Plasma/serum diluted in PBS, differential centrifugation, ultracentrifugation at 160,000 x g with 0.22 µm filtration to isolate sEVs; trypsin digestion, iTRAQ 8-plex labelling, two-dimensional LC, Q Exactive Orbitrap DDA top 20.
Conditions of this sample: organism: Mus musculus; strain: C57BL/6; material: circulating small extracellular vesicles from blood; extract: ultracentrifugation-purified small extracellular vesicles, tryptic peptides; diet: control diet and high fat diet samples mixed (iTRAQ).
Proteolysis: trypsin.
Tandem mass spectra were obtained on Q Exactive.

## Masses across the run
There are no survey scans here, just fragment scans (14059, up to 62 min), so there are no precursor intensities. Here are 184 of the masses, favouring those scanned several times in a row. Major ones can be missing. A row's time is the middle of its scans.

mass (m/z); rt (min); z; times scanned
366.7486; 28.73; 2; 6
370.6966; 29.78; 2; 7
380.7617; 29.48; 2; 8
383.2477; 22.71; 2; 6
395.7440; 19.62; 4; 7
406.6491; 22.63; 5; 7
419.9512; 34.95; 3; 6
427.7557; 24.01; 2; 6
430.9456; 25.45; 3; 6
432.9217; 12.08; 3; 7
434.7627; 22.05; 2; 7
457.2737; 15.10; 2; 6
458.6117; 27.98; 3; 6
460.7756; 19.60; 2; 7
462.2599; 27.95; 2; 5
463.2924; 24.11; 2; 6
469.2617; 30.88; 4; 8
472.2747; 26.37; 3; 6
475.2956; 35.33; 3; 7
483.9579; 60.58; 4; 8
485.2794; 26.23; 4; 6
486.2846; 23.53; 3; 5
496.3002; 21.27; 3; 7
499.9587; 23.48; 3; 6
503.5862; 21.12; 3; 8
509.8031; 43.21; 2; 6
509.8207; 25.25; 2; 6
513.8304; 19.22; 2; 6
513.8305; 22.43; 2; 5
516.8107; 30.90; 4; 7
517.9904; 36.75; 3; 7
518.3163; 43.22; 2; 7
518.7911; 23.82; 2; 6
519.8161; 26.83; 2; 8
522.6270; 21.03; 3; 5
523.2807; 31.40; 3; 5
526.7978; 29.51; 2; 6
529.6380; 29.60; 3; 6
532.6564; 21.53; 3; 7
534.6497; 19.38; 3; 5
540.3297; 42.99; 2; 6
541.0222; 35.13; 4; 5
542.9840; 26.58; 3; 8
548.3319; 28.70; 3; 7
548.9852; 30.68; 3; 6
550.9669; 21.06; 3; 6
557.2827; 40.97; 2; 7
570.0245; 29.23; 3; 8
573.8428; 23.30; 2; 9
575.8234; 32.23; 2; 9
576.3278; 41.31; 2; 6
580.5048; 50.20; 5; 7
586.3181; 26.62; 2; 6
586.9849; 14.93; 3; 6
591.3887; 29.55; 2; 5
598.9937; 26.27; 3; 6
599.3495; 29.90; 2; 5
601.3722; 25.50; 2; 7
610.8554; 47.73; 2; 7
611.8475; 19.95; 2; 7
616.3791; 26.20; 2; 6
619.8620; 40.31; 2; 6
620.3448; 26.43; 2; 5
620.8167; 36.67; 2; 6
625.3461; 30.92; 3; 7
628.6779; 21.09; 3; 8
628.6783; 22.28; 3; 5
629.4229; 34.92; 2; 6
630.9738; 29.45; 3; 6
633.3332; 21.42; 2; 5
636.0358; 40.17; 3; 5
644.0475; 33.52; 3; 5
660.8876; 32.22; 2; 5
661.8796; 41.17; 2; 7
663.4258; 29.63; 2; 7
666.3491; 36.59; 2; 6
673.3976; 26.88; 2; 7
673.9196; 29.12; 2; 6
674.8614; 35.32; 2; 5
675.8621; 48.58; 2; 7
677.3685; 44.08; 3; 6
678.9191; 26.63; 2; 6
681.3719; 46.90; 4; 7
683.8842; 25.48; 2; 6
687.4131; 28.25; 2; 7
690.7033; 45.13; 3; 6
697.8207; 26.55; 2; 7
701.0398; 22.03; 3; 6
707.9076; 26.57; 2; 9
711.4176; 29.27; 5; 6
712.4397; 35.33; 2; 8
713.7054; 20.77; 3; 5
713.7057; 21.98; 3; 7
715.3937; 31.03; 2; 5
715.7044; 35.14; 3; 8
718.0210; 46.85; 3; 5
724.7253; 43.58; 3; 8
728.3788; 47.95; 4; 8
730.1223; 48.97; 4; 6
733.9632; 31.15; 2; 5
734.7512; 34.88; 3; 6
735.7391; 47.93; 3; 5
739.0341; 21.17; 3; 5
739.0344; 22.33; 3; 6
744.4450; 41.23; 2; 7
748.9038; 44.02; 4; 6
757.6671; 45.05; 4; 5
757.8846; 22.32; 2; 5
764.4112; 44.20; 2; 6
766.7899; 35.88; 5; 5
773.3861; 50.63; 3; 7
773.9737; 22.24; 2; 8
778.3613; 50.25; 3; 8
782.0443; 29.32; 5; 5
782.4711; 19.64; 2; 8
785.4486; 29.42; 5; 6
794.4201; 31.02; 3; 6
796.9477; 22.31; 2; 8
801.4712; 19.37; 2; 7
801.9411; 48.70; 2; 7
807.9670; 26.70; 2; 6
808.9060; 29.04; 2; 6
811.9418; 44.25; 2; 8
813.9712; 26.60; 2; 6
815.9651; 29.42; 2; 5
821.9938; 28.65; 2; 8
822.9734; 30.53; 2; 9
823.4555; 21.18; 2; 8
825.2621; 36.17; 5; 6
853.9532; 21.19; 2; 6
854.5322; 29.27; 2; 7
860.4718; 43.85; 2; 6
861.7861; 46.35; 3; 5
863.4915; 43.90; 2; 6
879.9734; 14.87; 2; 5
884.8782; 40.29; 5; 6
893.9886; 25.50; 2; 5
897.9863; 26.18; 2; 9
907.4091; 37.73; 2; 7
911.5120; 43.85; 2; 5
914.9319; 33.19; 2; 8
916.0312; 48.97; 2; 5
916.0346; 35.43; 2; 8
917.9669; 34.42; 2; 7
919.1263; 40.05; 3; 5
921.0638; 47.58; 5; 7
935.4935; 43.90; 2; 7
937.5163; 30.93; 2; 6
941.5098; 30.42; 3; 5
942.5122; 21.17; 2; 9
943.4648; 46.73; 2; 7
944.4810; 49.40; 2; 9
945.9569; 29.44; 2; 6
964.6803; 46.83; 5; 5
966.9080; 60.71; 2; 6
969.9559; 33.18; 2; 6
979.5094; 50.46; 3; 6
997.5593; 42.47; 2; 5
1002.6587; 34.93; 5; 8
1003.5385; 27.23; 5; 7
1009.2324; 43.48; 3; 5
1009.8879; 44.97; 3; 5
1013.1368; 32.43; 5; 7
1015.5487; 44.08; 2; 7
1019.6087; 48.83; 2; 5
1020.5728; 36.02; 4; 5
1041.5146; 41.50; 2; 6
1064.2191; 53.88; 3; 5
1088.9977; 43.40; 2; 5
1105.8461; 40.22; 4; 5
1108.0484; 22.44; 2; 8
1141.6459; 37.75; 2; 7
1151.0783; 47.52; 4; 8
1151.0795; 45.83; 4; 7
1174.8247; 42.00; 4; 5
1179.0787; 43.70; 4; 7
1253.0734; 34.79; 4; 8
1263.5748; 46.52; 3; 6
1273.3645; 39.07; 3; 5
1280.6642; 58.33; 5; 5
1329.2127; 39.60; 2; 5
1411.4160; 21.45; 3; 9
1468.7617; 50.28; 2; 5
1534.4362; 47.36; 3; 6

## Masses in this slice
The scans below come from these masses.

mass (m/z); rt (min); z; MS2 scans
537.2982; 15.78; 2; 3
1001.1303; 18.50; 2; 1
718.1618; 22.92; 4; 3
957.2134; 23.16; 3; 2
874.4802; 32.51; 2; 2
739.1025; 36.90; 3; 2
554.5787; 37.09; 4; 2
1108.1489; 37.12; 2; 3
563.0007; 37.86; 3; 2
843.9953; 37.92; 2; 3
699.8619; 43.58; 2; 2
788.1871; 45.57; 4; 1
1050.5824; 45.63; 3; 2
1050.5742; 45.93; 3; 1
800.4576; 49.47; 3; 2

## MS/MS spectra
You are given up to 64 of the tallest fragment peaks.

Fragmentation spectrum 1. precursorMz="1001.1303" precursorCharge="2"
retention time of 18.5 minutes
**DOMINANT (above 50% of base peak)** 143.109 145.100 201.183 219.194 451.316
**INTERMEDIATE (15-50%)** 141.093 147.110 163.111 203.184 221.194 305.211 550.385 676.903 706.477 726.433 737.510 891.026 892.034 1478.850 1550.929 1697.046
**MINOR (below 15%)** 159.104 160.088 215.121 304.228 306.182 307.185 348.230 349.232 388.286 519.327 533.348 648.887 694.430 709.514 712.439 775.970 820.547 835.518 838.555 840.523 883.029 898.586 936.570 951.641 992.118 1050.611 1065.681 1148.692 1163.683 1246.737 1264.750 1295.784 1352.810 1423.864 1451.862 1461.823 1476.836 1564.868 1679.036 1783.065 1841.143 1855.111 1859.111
Interpretation: (+304.21)-K(+304.21)TLNTEGVVK(+304.21)
Reliability: 0.99
Peak identities: cleaved tag (305.21) | y1 (451.32) | y2 (550.39) | b7++ (676.90) | y4 (706.48) | a1 (709.51) | b8++ (726.43) | b1 (737.51) | b9++ (775.97) | b2-H2O (820.55) | y5 (835.52) | b2 (838.56) | y6 (936.57) | b3 (951.64) | precursor-H2O++ (992.12) | y7 (1050.61) | b4 (1065.68) | y8 (1163.68) | y9-H2O (1246.74) | y9 (1264.75) | b6 (1295.78) | b7 (1352.81) | a8 (1423.86) | b8 (1451.86) | b9 (1550.93)

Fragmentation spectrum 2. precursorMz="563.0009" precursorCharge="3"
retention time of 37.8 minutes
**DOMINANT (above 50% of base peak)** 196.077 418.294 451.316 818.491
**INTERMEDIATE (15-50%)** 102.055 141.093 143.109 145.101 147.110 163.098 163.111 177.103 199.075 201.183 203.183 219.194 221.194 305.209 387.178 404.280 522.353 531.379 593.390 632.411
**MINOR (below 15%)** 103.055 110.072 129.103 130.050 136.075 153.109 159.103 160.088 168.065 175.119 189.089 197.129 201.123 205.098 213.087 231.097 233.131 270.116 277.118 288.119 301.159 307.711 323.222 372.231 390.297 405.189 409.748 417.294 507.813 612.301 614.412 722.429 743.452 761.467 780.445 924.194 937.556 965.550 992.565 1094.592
Interpretation: (+304.21)-IITEGFEAAK(+304.21)
Reliability: 0.99
Peak identities: imm E (102.06) | internal TEG (288.12) | cleaved tag (305.21) | a1 (390.30) | b1 (418.29) | y1 (451.32) | y2 (522.35) | b2 (531.38) | y3 (593.39) | b3-H2O (614.41) | y4 (722.43) | b4-H2O (743.45) | b4 (761.47) | b5 (818.49) | a6 (937.56) | b6 (965.55) | b7 (1094.59)

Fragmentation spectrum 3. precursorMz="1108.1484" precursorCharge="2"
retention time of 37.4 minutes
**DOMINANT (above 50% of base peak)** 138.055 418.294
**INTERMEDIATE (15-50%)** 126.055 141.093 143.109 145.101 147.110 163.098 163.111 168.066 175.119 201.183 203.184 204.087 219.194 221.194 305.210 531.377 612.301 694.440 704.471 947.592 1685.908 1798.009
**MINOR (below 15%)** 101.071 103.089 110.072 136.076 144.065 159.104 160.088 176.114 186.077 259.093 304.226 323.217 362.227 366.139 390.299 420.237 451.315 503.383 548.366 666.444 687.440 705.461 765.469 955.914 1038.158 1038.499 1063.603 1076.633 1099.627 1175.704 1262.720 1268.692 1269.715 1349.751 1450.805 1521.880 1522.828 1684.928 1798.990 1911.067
Interpretation: (+304.21)-LIYATSSLDSGVPK(+304.21)R
Reliability: 0.99
Peak identities: imm Y (136.08) | y1 (175.12) | cleaved tag (305.21) | a1 (390.30) | b1 (418.29) | a2 (503.38) | b2 (531.38) | a3 (666.44) | y3-NH3 (687.44) | b3 (694.44) | y3 (704.47) | b4 (765.47) | y6 (947.59) | precursor-NH3++ (1099.63) | y8 (1175.70) | y9 (1262.72) | b9 (1268.69) | y10 (1349.75) | y11 (1450.81) | y12 (1521.88) | y13 (1684.93) | y14 (1798.01)

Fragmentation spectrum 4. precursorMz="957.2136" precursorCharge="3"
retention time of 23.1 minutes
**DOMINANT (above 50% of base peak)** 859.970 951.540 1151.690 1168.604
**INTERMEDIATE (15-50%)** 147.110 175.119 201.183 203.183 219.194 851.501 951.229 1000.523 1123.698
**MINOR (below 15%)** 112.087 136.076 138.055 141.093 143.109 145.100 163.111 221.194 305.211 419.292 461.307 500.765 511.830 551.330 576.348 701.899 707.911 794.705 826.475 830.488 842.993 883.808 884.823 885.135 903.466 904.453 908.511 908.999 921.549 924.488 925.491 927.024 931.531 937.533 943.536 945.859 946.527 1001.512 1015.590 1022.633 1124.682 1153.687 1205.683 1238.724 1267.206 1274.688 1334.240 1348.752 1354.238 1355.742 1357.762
Interpretation: (+304.21)-RK(+304.21)EEPPSLRPAPPPISGGGYR
Reliability: 0.90
Peak identities: imm R-NH3 (112.09) | imm Y (136.08) | y1 (175.12) | cleaved tag (305.21) | b1 (461.31) | y10++ (500.77) | b3++ (511.83) | internal PPSLR (551.33) | b4++ (576.35) | b7-H2O++ (707.91) | b9-NH3++ (842.99) | b9++ (851.50) | y17++ (859.97) | y9 (903.47) | y18++ (924.49) | precursor-NH3+++ (951.54) | y10 (1000.52) | a4 (1123.70) | b4 (1151.69) | y12 (1168.60)

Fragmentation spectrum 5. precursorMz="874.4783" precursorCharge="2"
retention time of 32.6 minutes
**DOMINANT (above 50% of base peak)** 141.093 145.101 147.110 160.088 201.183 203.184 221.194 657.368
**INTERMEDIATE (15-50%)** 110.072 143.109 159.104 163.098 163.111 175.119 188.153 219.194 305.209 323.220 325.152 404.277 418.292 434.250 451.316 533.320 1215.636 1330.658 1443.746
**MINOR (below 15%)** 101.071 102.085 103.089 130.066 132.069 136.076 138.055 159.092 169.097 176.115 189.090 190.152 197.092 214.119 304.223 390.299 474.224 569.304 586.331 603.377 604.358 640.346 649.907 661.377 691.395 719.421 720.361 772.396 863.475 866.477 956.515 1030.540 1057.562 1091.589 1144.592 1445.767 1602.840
Interpretation: (+304.21)-IDASTAIDAPSNLR
Reliability: 0.99
Peak identities: y1 (175.12) | a1 (390.30) | b1 (418.29) | b2 (533.32) | y5-NH3 (569.30) | y5 (586.33) | b3 (604.36) | y6-NH3 (640.35) | y6 (657.37) | b4 (691.40) | y7 (772.40) | b6 (863.48) | y9 (956.52) | y10 (1057.56) | b8 (1091.59) | y11 (1144.59) | y12 (1215.64) | y13 (1330.66) | b12-NH3 (1443.75)

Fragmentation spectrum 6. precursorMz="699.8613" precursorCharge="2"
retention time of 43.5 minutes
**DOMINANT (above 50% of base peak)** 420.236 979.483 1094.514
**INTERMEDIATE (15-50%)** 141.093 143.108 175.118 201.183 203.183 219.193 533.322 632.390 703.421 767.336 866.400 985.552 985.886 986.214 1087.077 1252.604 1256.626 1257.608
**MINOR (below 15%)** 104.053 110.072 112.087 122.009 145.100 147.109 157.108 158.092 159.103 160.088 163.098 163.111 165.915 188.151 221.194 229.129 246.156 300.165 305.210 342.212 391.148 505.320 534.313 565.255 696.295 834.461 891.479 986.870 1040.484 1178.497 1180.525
Interpretation: [+304.2054]-N[+0.9840]LVAMGC[+45.9877]LAR
Reliability: 0.90
Peak identities: imm M (104.05) | imm R-NH3 (112.09) | y1-H2O (157.11) | y1-NH3 (158.09) | y1 (175.12) | y2-NH3 (229.13) | y2 (246.16) | cleaved tag (305.21) | y3-NH3 (342.21) | internal GC[+45.9877]LA (391.15) | b1 (420.24) | a2 (505.32) | b2 (533.32) | y5 (565.26) | b3 (632.39) | y6 (696.30) | b4 (703.42) | y7 (767.34) | b5 (834.46) | y8 (866.40) | b6 (891.48) | y9 (979.48) | b7 (1040.48)

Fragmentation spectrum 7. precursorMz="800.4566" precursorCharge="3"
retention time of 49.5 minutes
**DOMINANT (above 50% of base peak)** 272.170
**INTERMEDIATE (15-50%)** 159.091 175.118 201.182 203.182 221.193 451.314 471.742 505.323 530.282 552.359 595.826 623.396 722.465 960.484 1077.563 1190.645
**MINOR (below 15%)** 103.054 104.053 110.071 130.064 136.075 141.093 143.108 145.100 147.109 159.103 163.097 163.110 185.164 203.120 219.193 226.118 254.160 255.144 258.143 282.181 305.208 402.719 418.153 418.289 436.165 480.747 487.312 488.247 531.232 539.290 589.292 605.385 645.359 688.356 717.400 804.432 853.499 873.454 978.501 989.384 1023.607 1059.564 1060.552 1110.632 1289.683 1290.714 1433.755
Interpretation: (+304.21)-LSPDSSSVIVSGLMVATK(+304.21)
Reliability: 0.99
Peak identities: imm M (104.05) | internal SGL (258.14) | cleaved tag (305.21) | b1 (418.29) | y1 (451.31) | b2-H2O (487.31) | b2 (505.32) | y2 (552.36) | y3-H2O (605.39) | y3 (623.40) | b4 (717.40) | y4 (722.47) | b5 (804.43) | y5 (853.50) | b6-H2O (873.45) | b7-H2O (960.48) | b7 (978.50) | y7 (1023.61) | b8 (1077.56) | y8 (1110.63) | b9 (1190.65) | b12 (1433.76)

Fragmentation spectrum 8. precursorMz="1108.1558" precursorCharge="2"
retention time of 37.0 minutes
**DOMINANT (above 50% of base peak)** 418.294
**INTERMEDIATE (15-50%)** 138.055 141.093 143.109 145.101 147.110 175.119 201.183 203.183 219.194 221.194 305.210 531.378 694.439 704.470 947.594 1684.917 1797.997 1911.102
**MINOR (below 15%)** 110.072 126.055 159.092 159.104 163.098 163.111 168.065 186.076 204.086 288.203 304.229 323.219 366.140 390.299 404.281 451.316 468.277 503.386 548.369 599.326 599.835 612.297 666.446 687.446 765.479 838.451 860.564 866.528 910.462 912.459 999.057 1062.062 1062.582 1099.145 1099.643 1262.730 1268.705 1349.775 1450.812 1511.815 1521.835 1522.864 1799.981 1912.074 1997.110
Same precursor as scan 3 and at about the same time. Shared peaks include scan 3's y1, y3, y6, y9, y10, y11, y13 and y14.
Interpretation: (+304.21)-LIYATSSLDSGVPK(+304.21)R
Reliability: 0.90
Peak identities: y1 (175.12) | cleaved tag (305.21) | a1 (390.30) | b1 (418.29) | a2 (503.39) | b2 (531.38) | a3 (666.45) | y3-NH3 (687.45) | b3 (694.44) | y3 (704.47) | b4 (765.48) | y5 (860.56) | b5 (866.53) | y6 (947.59) | precursor-H2O++ (1099.15) | precursor-NH3++ (1099.64) | y9 (1262.73) | b9 (1268.71) | y10 (1349.78) | y11 (1450.81) | b12 (1511.82) | y12 (1521.84) | y13 (1684.92) | y14 (1798.00)

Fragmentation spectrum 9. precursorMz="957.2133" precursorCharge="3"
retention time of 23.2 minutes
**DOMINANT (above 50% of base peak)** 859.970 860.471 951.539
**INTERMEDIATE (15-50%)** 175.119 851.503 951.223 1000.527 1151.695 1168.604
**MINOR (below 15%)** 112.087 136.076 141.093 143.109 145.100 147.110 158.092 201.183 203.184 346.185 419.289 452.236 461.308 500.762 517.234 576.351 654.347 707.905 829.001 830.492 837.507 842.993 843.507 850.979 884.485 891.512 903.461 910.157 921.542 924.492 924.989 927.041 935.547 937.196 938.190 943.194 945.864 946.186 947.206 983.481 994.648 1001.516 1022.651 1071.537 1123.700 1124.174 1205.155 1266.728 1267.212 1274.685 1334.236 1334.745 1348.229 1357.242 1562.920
Same precursor as scan 4 and at about the same time. Shared peaks include that scan's b9++, y1, y9, y10, y10++, y12, y17++ and y18++.
Interpretation: (+304.21)-RK(+304.21)EEPPSLRPAPPPISGGGYR
Reliability: 0.90
Peak identities: imm R-NH3 (112.09) | imm Y (136.08) | y1-NH3 (158.09) | y1 (175.12) | y7-H2O++ (346.19) | y9++ (452.24) | b1 (461.31) | y10++ (500.76) | b4++ (576.35) | y13-NH3++ (654.35) | b7-H2O++ (707.91) | b9-NH3++ (842.99) | y17-H2O++ (850.98) | b9++ (851.50) | y17++ (859.97) | y17++ iso1 (860.47) | b10-NH3++ (891.51) | y9 (903.46) | y18++ (924.49) | b11-NH3++ (927.04) | b11++ (935.55) | precursor-H2O+++ (951.22) | precursor-NH3+++ (951.54) | y10-NH3 (983.48) | a3 (994.65) | y10 (1000.53) | b3 (1022.65) | y11 (1071.54) | a4 (1123.70) | b4 (1151.70) | y12 (1168.60) | y20++ (1205.16) | b19++ (1266.73)

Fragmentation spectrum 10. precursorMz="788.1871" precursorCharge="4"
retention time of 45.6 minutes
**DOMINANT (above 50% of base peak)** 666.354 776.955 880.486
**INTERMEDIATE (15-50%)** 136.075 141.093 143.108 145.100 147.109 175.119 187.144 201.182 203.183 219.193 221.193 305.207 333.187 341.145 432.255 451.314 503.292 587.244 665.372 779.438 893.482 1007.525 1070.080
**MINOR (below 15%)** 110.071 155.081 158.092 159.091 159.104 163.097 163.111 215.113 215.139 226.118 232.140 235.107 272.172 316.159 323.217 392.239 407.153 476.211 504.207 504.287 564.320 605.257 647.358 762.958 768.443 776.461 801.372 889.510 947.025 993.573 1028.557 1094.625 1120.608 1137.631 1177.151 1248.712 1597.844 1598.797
Interpretation: (+304.21)-STATIN(+0.98)NIK(+304.21)PGADYTITLYAVTGR
Reliability: 0.95
Peak identities: imm Y (136.08) | internal PG (155.08) | y1-NH3 (158.09) | y1 (175.12) | internal TI-CO (187.14) | y2-NH3 (215.11) | internal TI (215.14) | internal PGA (226.12) | y2 (232.14) | internal YA (235.11) | y3-NH3 (316.16) | y3 (333.19) | internal PGAD (341.15) | b1 (392.24) | internal GADY (407.15) | y4 (432.26) | y5 (503.29) | internal PGADY (504.21) | b3 (564.32) | internal PGADYT (605.26) | b4-H2O (647.36) | b4 (665.37) | y6 (666.35) | b9-NH3++ (768.44) | b9++ (776.96) | y7 (779.44) | y8 (880.49) | b12++ (889.51) | b6 (893.48) | b13++ (947.03) | y9 (993.57) | b7 (1007.53) | b14++ (1028.56) | b15-H2O++ (1070.08) | y10 (1094.63) | b8 (1120.61) | b17-H2O++ (1177.15)

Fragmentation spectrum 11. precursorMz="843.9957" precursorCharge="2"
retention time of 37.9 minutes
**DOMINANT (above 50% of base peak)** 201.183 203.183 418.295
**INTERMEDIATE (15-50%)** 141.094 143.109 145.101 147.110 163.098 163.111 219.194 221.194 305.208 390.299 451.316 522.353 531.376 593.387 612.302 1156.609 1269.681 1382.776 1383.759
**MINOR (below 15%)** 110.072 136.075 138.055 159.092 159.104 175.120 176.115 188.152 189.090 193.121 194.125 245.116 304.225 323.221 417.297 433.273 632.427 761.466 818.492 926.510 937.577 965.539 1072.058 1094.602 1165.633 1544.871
The same neutral mass as scan 2, in a different charge state and at about the same time. The peaks in common include scan 2's b2, b4, b5, b6, b7, y1, y2 and y3.
Interpretation: (+304.21)-IITEGFEAAK(+304.21)
Reliability: 0.99
Peak identities: cleaved tag (305.21) | a1 (390.30) | b1 (418.30) | y1 (451.32) | y2 (522.35) | b2 (531.38) | y3 (593.39) | b3 (632.43) | b4 (761.47) | b5 (818.49) | y6 (926.51) | b6 (965.54) | b7 (1094.60) | y8 (1156.61) | b8 (1165.63) | y9 (1269.68)

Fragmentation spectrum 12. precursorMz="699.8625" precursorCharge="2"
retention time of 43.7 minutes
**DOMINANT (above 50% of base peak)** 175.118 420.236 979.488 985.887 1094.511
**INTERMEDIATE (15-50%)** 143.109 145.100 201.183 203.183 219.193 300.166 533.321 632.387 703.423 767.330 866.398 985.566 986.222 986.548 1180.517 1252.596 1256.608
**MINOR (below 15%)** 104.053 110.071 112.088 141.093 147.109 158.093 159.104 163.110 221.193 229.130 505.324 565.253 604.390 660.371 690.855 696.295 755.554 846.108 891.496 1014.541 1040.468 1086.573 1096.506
The same precursor as scan 6 and at about the same time. The peaks in common include that scan's b6, b7, y1, y5, y6, y7, y8 and y9.
Interpretation: [+304.2054]-N[+0.9840]LVAMGC[+45.9877]LAR
Reliability: 0.90
Peak identities: imm M (104.05) | imm R-NH3 (112.09) | y1-NH3 (158.09) | y1 (175.12) | y2-NH3 (229.13) | b1 (420.24) | a2 (505.32) | b2 (533.32) | y5 (565.25) | a3 (604.39) | b3 (632.39) | precursor-H2O++ (690.86) | y6 (696.30) | b4 (703.42) | y7 (767.33) | y8 (866.40) | b6 (891.50) | y9 (979.49) | b7 (1040.47)

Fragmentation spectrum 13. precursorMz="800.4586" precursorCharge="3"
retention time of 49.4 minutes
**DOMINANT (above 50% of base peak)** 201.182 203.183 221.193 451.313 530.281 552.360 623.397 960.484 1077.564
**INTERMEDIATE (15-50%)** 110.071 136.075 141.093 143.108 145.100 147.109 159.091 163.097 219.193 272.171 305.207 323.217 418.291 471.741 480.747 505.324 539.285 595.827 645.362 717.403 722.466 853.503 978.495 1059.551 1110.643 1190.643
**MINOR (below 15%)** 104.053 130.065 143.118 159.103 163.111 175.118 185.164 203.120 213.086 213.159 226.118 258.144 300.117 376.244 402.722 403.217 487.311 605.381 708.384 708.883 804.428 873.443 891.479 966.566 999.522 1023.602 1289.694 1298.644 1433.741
The same precursor as scan 7 and at about the same time. Recurring here: that scan's b9, y1, y2, y3, y4, y5, y7 and y8.
Interpretation: (+304.21)-LSPDSSSVIVSGLMVATK(+304.21)
Reliability: 0.99
Peak identities: imm M (104.05) | internal VI-CO (185.16) | internal PD (213.09) | internal VI (213.16) | internal SGL (258.14) | internal SPD (300.12) | cleaved tag (305.21) | b1 (418.29) | y1 (451.31) | b2-H2O (487.31) | b2 (505.32) | y2 (552.36) | y3-H2O (605.38) | y3 (623.40) | b4 (717.40) | y4 (722.47) | b5 (804.43) | y5 (853.50) | b6-H2O (873.44) | b7-H2O (960.48) | b7 (978.50) | y7 (1023.60) | b8-H2O (1059.55) | b8 (1077.56) | y8 (1110.64) | b9 (1190.64)

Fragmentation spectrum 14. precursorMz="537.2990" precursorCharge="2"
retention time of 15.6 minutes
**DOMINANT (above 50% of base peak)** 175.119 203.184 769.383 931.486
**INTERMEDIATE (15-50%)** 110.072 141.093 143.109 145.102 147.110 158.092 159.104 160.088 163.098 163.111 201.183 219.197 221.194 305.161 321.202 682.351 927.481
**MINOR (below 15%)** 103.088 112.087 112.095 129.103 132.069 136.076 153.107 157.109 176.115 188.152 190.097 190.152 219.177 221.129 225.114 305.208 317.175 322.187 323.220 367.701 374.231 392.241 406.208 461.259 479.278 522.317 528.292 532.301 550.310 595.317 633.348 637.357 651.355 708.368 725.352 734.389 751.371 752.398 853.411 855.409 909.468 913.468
Interpretation: (+304.21)-SSATTFR
Reliability: 0.99
Peak identities: imm R-NH3 (112.09) | y1-H2O (157.11) | y1-NH3 (158.09) | y1 (175.12) | y2-NH3 (305.16) | cleaved tag (305.21) | y2 (322.19) | b1 (392.24) | y3-NH3 (406.21) | b2-H2O (461.26) | b2 (479.28) | a3 (522.32) | precursor-H2O++ (528.29) | b3-H2O (532.30) | b3 (550.31) | y5 (595.32) | b4-H2O (633.35) | b4 (651.36) | y6 (682.35) | b5-H2O (734.39) | b5 (752.40)

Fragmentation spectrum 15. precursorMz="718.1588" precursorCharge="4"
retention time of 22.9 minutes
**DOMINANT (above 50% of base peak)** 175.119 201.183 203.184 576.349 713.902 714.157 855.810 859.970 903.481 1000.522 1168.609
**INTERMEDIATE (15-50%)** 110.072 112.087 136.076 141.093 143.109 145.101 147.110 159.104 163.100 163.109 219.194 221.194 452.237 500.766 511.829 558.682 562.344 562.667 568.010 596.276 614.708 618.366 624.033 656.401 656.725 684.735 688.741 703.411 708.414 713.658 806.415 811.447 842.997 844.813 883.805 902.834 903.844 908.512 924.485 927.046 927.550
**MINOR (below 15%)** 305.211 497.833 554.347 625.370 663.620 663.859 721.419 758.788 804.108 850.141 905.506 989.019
Same neutral mass as scan 9, at another charge and at about the same time. Shared peaks include that scan's y1, y9, y9++, y10, y10++, y12, y17++ and y18++.
Interpretation: (+304.21)-RK(+304.21)EEPPSLRPAPPPISGGGYR
Reliability: 0.99
Peak identities: imm R-NH3 (112.09) | imm Y (136.08) | y1 (175.12) | cleaved tag (305.21) | y9++ (452.24) | y10++ (500.77) | b3++ (511.83) | b9+++ (568.01) | b4++ (576.35) | y6 (596.28) | b11+++ (624.03) | b12+++ (656.40) | b13+++ (688.74) | b7-NH3++ (708.41) | precursor-H2O++++ (713.66) | precursor-NH3++++ (713.90) | precursor-NH3++++ iso1 (714.16) | b15+++ (758.79) | y8 (806.42) | y16++ (811.45) | b9-NH3++ (843.00) | b19+++ (844.81) | y17++ (859.97) | y9 (903.48) | y18++ (924.49) | b11-NH3++ (927.05) | b11-NH3++ iso1 (927.55) | y19++ (989.02) | y10 (1000.52) | y12 (1168.61)

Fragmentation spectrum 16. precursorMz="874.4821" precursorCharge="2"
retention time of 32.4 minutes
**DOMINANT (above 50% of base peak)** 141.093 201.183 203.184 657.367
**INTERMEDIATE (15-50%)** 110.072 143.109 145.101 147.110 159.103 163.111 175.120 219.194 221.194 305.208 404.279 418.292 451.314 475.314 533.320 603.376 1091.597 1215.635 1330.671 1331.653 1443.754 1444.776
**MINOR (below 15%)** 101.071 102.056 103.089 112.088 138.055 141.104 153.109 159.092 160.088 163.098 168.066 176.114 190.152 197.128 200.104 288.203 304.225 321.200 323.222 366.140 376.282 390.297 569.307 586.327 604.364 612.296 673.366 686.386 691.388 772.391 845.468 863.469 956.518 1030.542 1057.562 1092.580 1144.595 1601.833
The same precursor as scan 5 and at about the same time. The peaks in common include that scan's y5, y6, y7, y9, y10, y11, y12 and y13.
Interpretation: (+304.21)-IDASTAIDAPSNLR
Reliability: 0.99
Peak identities: imm R-NH3 (112.09) | y1 (175.12) | y2 (288.20) | a1 (390.30) | b1 (418.29) | b2 (533.32) | y5-NH3 (569.31) | y5 (586.33) | b3 (604.36) | y6 (657.37) | b4 (691.39) | y7 (772.39) | b6-H2O (845.47) | b6 (863.47) | y9 (956.52) | y10 (1057.56) | b8 (1091.60) | y11 (1144.60) | y12 (1215.64) | y13 (1330.67) | b12-NH3 (1443.75)

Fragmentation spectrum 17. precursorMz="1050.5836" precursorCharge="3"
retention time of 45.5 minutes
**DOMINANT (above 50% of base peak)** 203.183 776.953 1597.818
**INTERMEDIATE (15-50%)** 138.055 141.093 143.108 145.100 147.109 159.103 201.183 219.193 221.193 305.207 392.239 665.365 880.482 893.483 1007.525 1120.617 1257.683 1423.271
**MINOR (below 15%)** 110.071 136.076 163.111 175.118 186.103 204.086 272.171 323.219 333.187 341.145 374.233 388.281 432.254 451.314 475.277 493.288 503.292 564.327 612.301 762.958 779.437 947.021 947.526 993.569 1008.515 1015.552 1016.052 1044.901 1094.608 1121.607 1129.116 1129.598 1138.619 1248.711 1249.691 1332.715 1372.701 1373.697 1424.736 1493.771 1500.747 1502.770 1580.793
Same neutral mass as scan 10, at another charge and at about the same time. Shared peaks include scan 10's y1, y3, y4, y5, y7, y8, y9 and y10.
Interpretation: (+304.21)-STATIN(+0.98)NIK(+304.21)PGADYTITLYAVTGR
Reliability: 0.98
Peak identities: imm Y (136.08) | y1 (175.12) | y3 (333.19) | internal PGAD (341.15) | b1 (392.24) | y4 (432.25) | b2-H2O (475.28) | b2 (493.29) | y5 (503.29) | b3 (564.33) | b4 (665.37) | b9++ (776.95) | y7 (779.44) | y8 (880.48) | b6 (893.48) | b13++ (947.02) | b13++ iso1 (947.53) | y9 (993.57) | b7 (1007.53) | y16++ (1015.55) | y16++ iso1 (1016.05) | precursor-NH3+++ (1044.90) | y10 (1094.61) | b8 (1120.62) | y18++ (1129.12) | y11 (1257.68) | y12 (1372.70) | y14 (1500.75) | y15-NH3 (1580.79) | y15 (1597.82)

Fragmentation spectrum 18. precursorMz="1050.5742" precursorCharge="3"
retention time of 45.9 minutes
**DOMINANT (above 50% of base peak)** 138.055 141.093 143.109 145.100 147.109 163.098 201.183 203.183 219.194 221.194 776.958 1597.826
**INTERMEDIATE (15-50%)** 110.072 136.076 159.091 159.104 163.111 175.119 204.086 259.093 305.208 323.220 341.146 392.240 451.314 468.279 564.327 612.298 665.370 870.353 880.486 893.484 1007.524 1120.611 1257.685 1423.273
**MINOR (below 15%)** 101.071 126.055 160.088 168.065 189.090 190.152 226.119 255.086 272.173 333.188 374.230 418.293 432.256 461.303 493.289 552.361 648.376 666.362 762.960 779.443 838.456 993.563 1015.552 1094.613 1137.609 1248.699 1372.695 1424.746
The same neutral mass as scan 10, in a different charge state and at about the same time. Shared peaks include that scan's y1, y3, y4, y6, y7, y8, y9 and y10.
Interpretation: (+304.21)-STATIN(+0.98)NIK(+304.21)PGADYTITLYAVTGR
Reliability: 0.98
Peak identities: imm Y (136.08) | y1 (175.12) | internal PGA (226.12) | y3 (333.19) | internal PGAD (341.15) | b1 (392.24) | y4 (432.26) | b2 (493.29) | b3 (564.33) | b4 (665.37) | y6 (666.36) | b9++ (776.96) | y7 (779.44) | y8 (880.49) | b6 (893.48) | y9 (993.56) | b7 (1007.52) | y16++ (1015.55) | y10 (1094.61) | b8 (1120.61) | y11 (1257.69) | y12 (1372.70) | y15 (1597.83)

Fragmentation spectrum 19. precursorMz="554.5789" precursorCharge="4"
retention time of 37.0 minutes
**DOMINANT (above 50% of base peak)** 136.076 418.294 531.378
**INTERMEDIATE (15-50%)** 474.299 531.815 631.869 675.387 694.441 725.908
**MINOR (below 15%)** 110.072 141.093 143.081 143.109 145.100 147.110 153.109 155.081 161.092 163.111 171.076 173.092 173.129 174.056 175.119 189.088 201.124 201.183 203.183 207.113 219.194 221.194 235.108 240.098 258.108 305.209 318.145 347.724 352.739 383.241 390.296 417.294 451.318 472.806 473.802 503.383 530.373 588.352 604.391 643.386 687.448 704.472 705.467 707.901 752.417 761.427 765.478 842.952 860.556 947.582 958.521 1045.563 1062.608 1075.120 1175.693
Same neutral mass as scan 3, at another charge and at about the same time. The peaks in common include scan 3's b1, b2, b3, b4, y1, y3, y6 and y8.
Interpretation: (+304.21)-LIYATSSLDSGVPK(+304.21)R
Reliability: 0.99
Peak identities: imm Y (136.08) | internal AT-H2O (155.08) | internal TS-CO (161.09) | internal TS-H2O (171.08) | internal AT (173.09) | internal SL-CO (173.13) | y1 (175.12) | internal TS (189.09) | internal SL (201.12) | internal YA-CO (207.11) | internal YA (235.11) | cleaved tag (305.21) | y3++ (352.74) | a1 (390.30) | b1 (418.29) | y6++ (474.30) | a2 (503.38) | b2 (531.38) | y7++ (531.82) | y8++ (588.35) | y9++ (631.87) | y10++ (675.39) | y3-NH3 (687.45) | b3 (694.44) | y3 (704.47) | y11++ (725.91) | y12-H2O++ (752.42) | y12++ (761.43) | b4 (765.48) | y13++ (842.95) | y5 (860.56) | y6 (947.58) | y7 (1062.61) | y8 (1175.69)

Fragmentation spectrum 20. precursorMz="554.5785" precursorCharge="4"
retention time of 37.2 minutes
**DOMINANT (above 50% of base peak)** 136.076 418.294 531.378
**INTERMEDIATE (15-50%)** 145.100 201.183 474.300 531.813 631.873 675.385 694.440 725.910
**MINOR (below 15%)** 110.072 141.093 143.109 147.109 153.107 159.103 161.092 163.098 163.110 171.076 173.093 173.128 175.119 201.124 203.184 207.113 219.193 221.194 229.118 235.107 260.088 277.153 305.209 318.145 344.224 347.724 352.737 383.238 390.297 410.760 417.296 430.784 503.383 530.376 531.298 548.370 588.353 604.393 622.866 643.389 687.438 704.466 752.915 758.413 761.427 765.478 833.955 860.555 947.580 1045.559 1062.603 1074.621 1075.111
The same precursor as scan 19 and at about the same time. Recurring here: that scan's y6++, y7, y7++, y8++, y9++, y10++, y11++ and y12++.
Interpretation: (+304.21)-LIYATSSLDSGVPK(+304.21)R
Reliability: 0.99
Peak identities: imm Y (136.08) | internal AT (173.09) | internal SL-CO (173.13) | y1 (175.12) | internal SL (201.12) | internal YA-CO (207.11) | internal LD (229.12) | internal YA (235.11) | internal DSG (260.09) | internal IY (277.15) | cleaved tag (305.21) | y3-NH3++ (344.22) | y3++ (352.74) | a1 (390.30) | b1 (418.29) | y5++ (430.78) | y6++ (474.30) | a2 (503.38) | b2 (531.38) | y7++ (531.81) | y8++ (588.35) | y9-H2O++ (622.87) | y9++ (631.87) | y10++ (675.39) | y3-NH3 (687.44) | b3 (694.44) | y3 (704.47) | y11++ (725.91) | y12-NH3++ (752.92) | y12++ (761.43) | b4 (765.48) | y13-H2O++ (833.96) | y5 (860.56) | y6 (947.58) | y7 (1062.60)

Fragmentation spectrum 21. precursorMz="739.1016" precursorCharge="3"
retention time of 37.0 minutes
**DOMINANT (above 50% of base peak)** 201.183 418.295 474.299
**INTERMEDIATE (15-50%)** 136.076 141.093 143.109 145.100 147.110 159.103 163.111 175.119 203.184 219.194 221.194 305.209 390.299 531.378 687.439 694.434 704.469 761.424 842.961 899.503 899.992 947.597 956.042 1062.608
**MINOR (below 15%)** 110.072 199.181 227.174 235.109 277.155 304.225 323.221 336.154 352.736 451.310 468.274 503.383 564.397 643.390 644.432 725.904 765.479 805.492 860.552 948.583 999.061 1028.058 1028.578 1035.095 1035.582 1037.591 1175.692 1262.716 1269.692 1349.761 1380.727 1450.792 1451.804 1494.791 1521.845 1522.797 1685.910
The same neutral mass as scan 3, in a different charge state and at about the same time. Shared peaks include that scan's b4, y1, y3, y6, y8, y9, y10 and y11.
Interpretation: (+304.21)-LIYATSSLDSGVPK(+304.21)R
Reliability: 0.99
Peak identities: imm Y (136.08) | y1 (175.12) | internal YA (235.11) | internal IY (277.16) | cleaved tag (305.21) | internal YAT (336.15) | y3++ (352.74) | a1 (390.30) | b1 (418.30) | y6++ (474.30) | a2 (503.38) | b2 (531.38) | y3-NH3 (687.44) | b3 (694.43) | y3 (704.47) | y11++ (725.90) | y12++ (761.42) | b4 (765.48) | y13++ (842.96) | y5 (860.55) | y14++ (899.50) | y6 (947.60) | y7 (1062.61) | y8 (1175.69) | y9 (1262.72) | y10 (1349.76) | y11 (1450.79) | y11 iso1 (1451.80) | y12 (1521.85)

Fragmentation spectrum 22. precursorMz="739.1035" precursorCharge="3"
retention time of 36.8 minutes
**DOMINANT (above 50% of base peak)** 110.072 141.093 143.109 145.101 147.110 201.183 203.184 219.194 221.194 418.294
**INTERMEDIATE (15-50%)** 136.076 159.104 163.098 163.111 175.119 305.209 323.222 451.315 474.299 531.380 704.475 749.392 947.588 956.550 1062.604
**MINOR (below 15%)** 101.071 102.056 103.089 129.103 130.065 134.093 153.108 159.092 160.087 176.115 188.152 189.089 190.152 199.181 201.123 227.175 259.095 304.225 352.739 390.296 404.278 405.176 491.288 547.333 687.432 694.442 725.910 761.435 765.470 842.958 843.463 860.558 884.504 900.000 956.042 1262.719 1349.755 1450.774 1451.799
The same neutral mass as scan 19, at another charge and at about the same time. Recurring here: scan 19's y3++, y5, y6, y6++, y7, y11++, y12++ and y13++.
Interpretation: (+304.21)-LIYATSSLDSGVPK(+304.21)R
Reliability: 0.99
Peak identities: imm Y (136.08) | y1 (175.12) | cleaved tag (305.21) | y3++ (352.74) | a1 (390.30) | b1 (418.29) | y6++ (474.30) | b2 (531.38) | y3-NH3 (687.43) | b3 (694.44) | y3 (704.48) | y11++ (725.91) | y12++ (761.44) | b4 (765.47) | y13++ (842.96) | y13++ iso1 (843.46) | y5 (860.56) | y6 (947.59) | y7 (1062.60) | y9 (1262.72) | y10 (1349.76)

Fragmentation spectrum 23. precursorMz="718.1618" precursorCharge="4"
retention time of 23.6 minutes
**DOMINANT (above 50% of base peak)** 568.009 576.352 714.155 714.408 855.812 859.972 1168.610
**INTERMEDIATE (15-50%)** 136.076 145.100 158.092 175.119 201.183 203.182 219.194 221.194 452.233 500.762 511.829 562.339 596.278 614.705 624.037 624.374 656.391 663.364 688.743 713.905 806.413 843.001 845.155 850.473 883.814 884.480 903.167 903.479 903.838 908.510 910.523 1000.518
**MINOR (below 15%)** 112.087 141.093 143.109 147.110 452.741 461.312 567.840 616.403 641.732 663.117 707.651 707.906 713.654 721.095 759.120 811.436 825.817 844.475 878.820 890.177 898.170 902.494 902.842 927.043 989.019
Same neutral mass as scan 9, in a different charge state and at about the same time. The peaks in common include scan 9's b1, b4++, y1, y9, y10, y10++, y12 and y17++.
Interpretation: (+304.21)-RK(+304.21)EEPPSLRPAPPPISGGGYR
Reliability: 0.99
Peak identities: imm R-NH3 (112.09) | imm Y (136.08) | y1-NH3 (158.09) | y1 (175.12) | b1 (461.31) | y10++ (500.76) | b3++ (511.83) | b4-NH3++ (567.84) | b9+++ (568.01) | b4++ (576.35) | y6 (596.28) | b11+++ (624.04) | b11+++ iso1 (624.37) | b12+++ (656.39) | b13+++ (688.74) | b7-H2O++ (707.91) | precursor-H2O++++ (713.65) | precursor-NH3++++ (713.91) | precursor-NH3++++ iso1 (714.16) | precursor-NH3++++ iso2 (714.41) | b14+++ (721.10) | y8 (806.41) | y16++ (811.44) | b18+++ (825.82) | b9-NH3++ (843.00) | y17++ (859.97) | y9 (903.48) | b11-NH3++ (927.04) | y19++ (989.02) | y10 (1000.52) | y12 (1168.61)

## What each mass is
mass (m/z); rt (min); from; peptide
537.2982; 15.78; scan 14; (+304.21)-SSATTFR
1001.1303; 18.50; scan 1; (+304.21)-K(+304.21)TLNTEGVVK(+304.21)
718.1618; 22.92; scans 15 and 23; (+304.21)-RK(+304.21)EEPPSLRPAPPPISGGGYR
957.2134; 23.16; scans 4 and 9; (+304.21)-RK(+304.21)EEPPSLRPAPPPISGGGYR
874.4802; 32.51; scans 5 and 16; (+304.21)-IDASTAIDAPSNLR
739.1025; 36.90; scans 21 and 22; (+304.21)-LIYATSSLDSGVPK(+304.21)R
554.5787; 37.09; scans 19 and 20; (+304.21)-LIYATSSLDSGVPK(+304.21)R
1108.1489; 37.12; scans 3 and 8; (+304.21)-LIYATSSLDSGVPK(+304.21)R
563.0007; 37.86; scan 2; (+304.21)-IITEGFEAAK(+304.21)
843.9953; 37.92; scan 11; (+304.21)-IITEGFEAAK(+304.21)
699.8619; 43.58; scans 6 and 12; [+304.2054]-N[+0.9840]LVAMGC[+45.9877]LAR
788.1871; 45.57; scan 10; (+304.21)-STATIN(+0.98)NIK(+304.21)PGADYTITLYAVTGR
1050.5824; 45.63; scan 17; (+304.21)-STATIN(+0.98)NIK(+304.21)PGADYTITLYAVTGR
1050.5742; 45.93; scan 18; (+304.21)-STATIN(+0.98)NIK(+304.21)PGADYTITLYAVTGR
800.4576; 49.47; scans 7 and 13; (+304.21)-LSPDSSSVIVSGLMVATK(+304.21)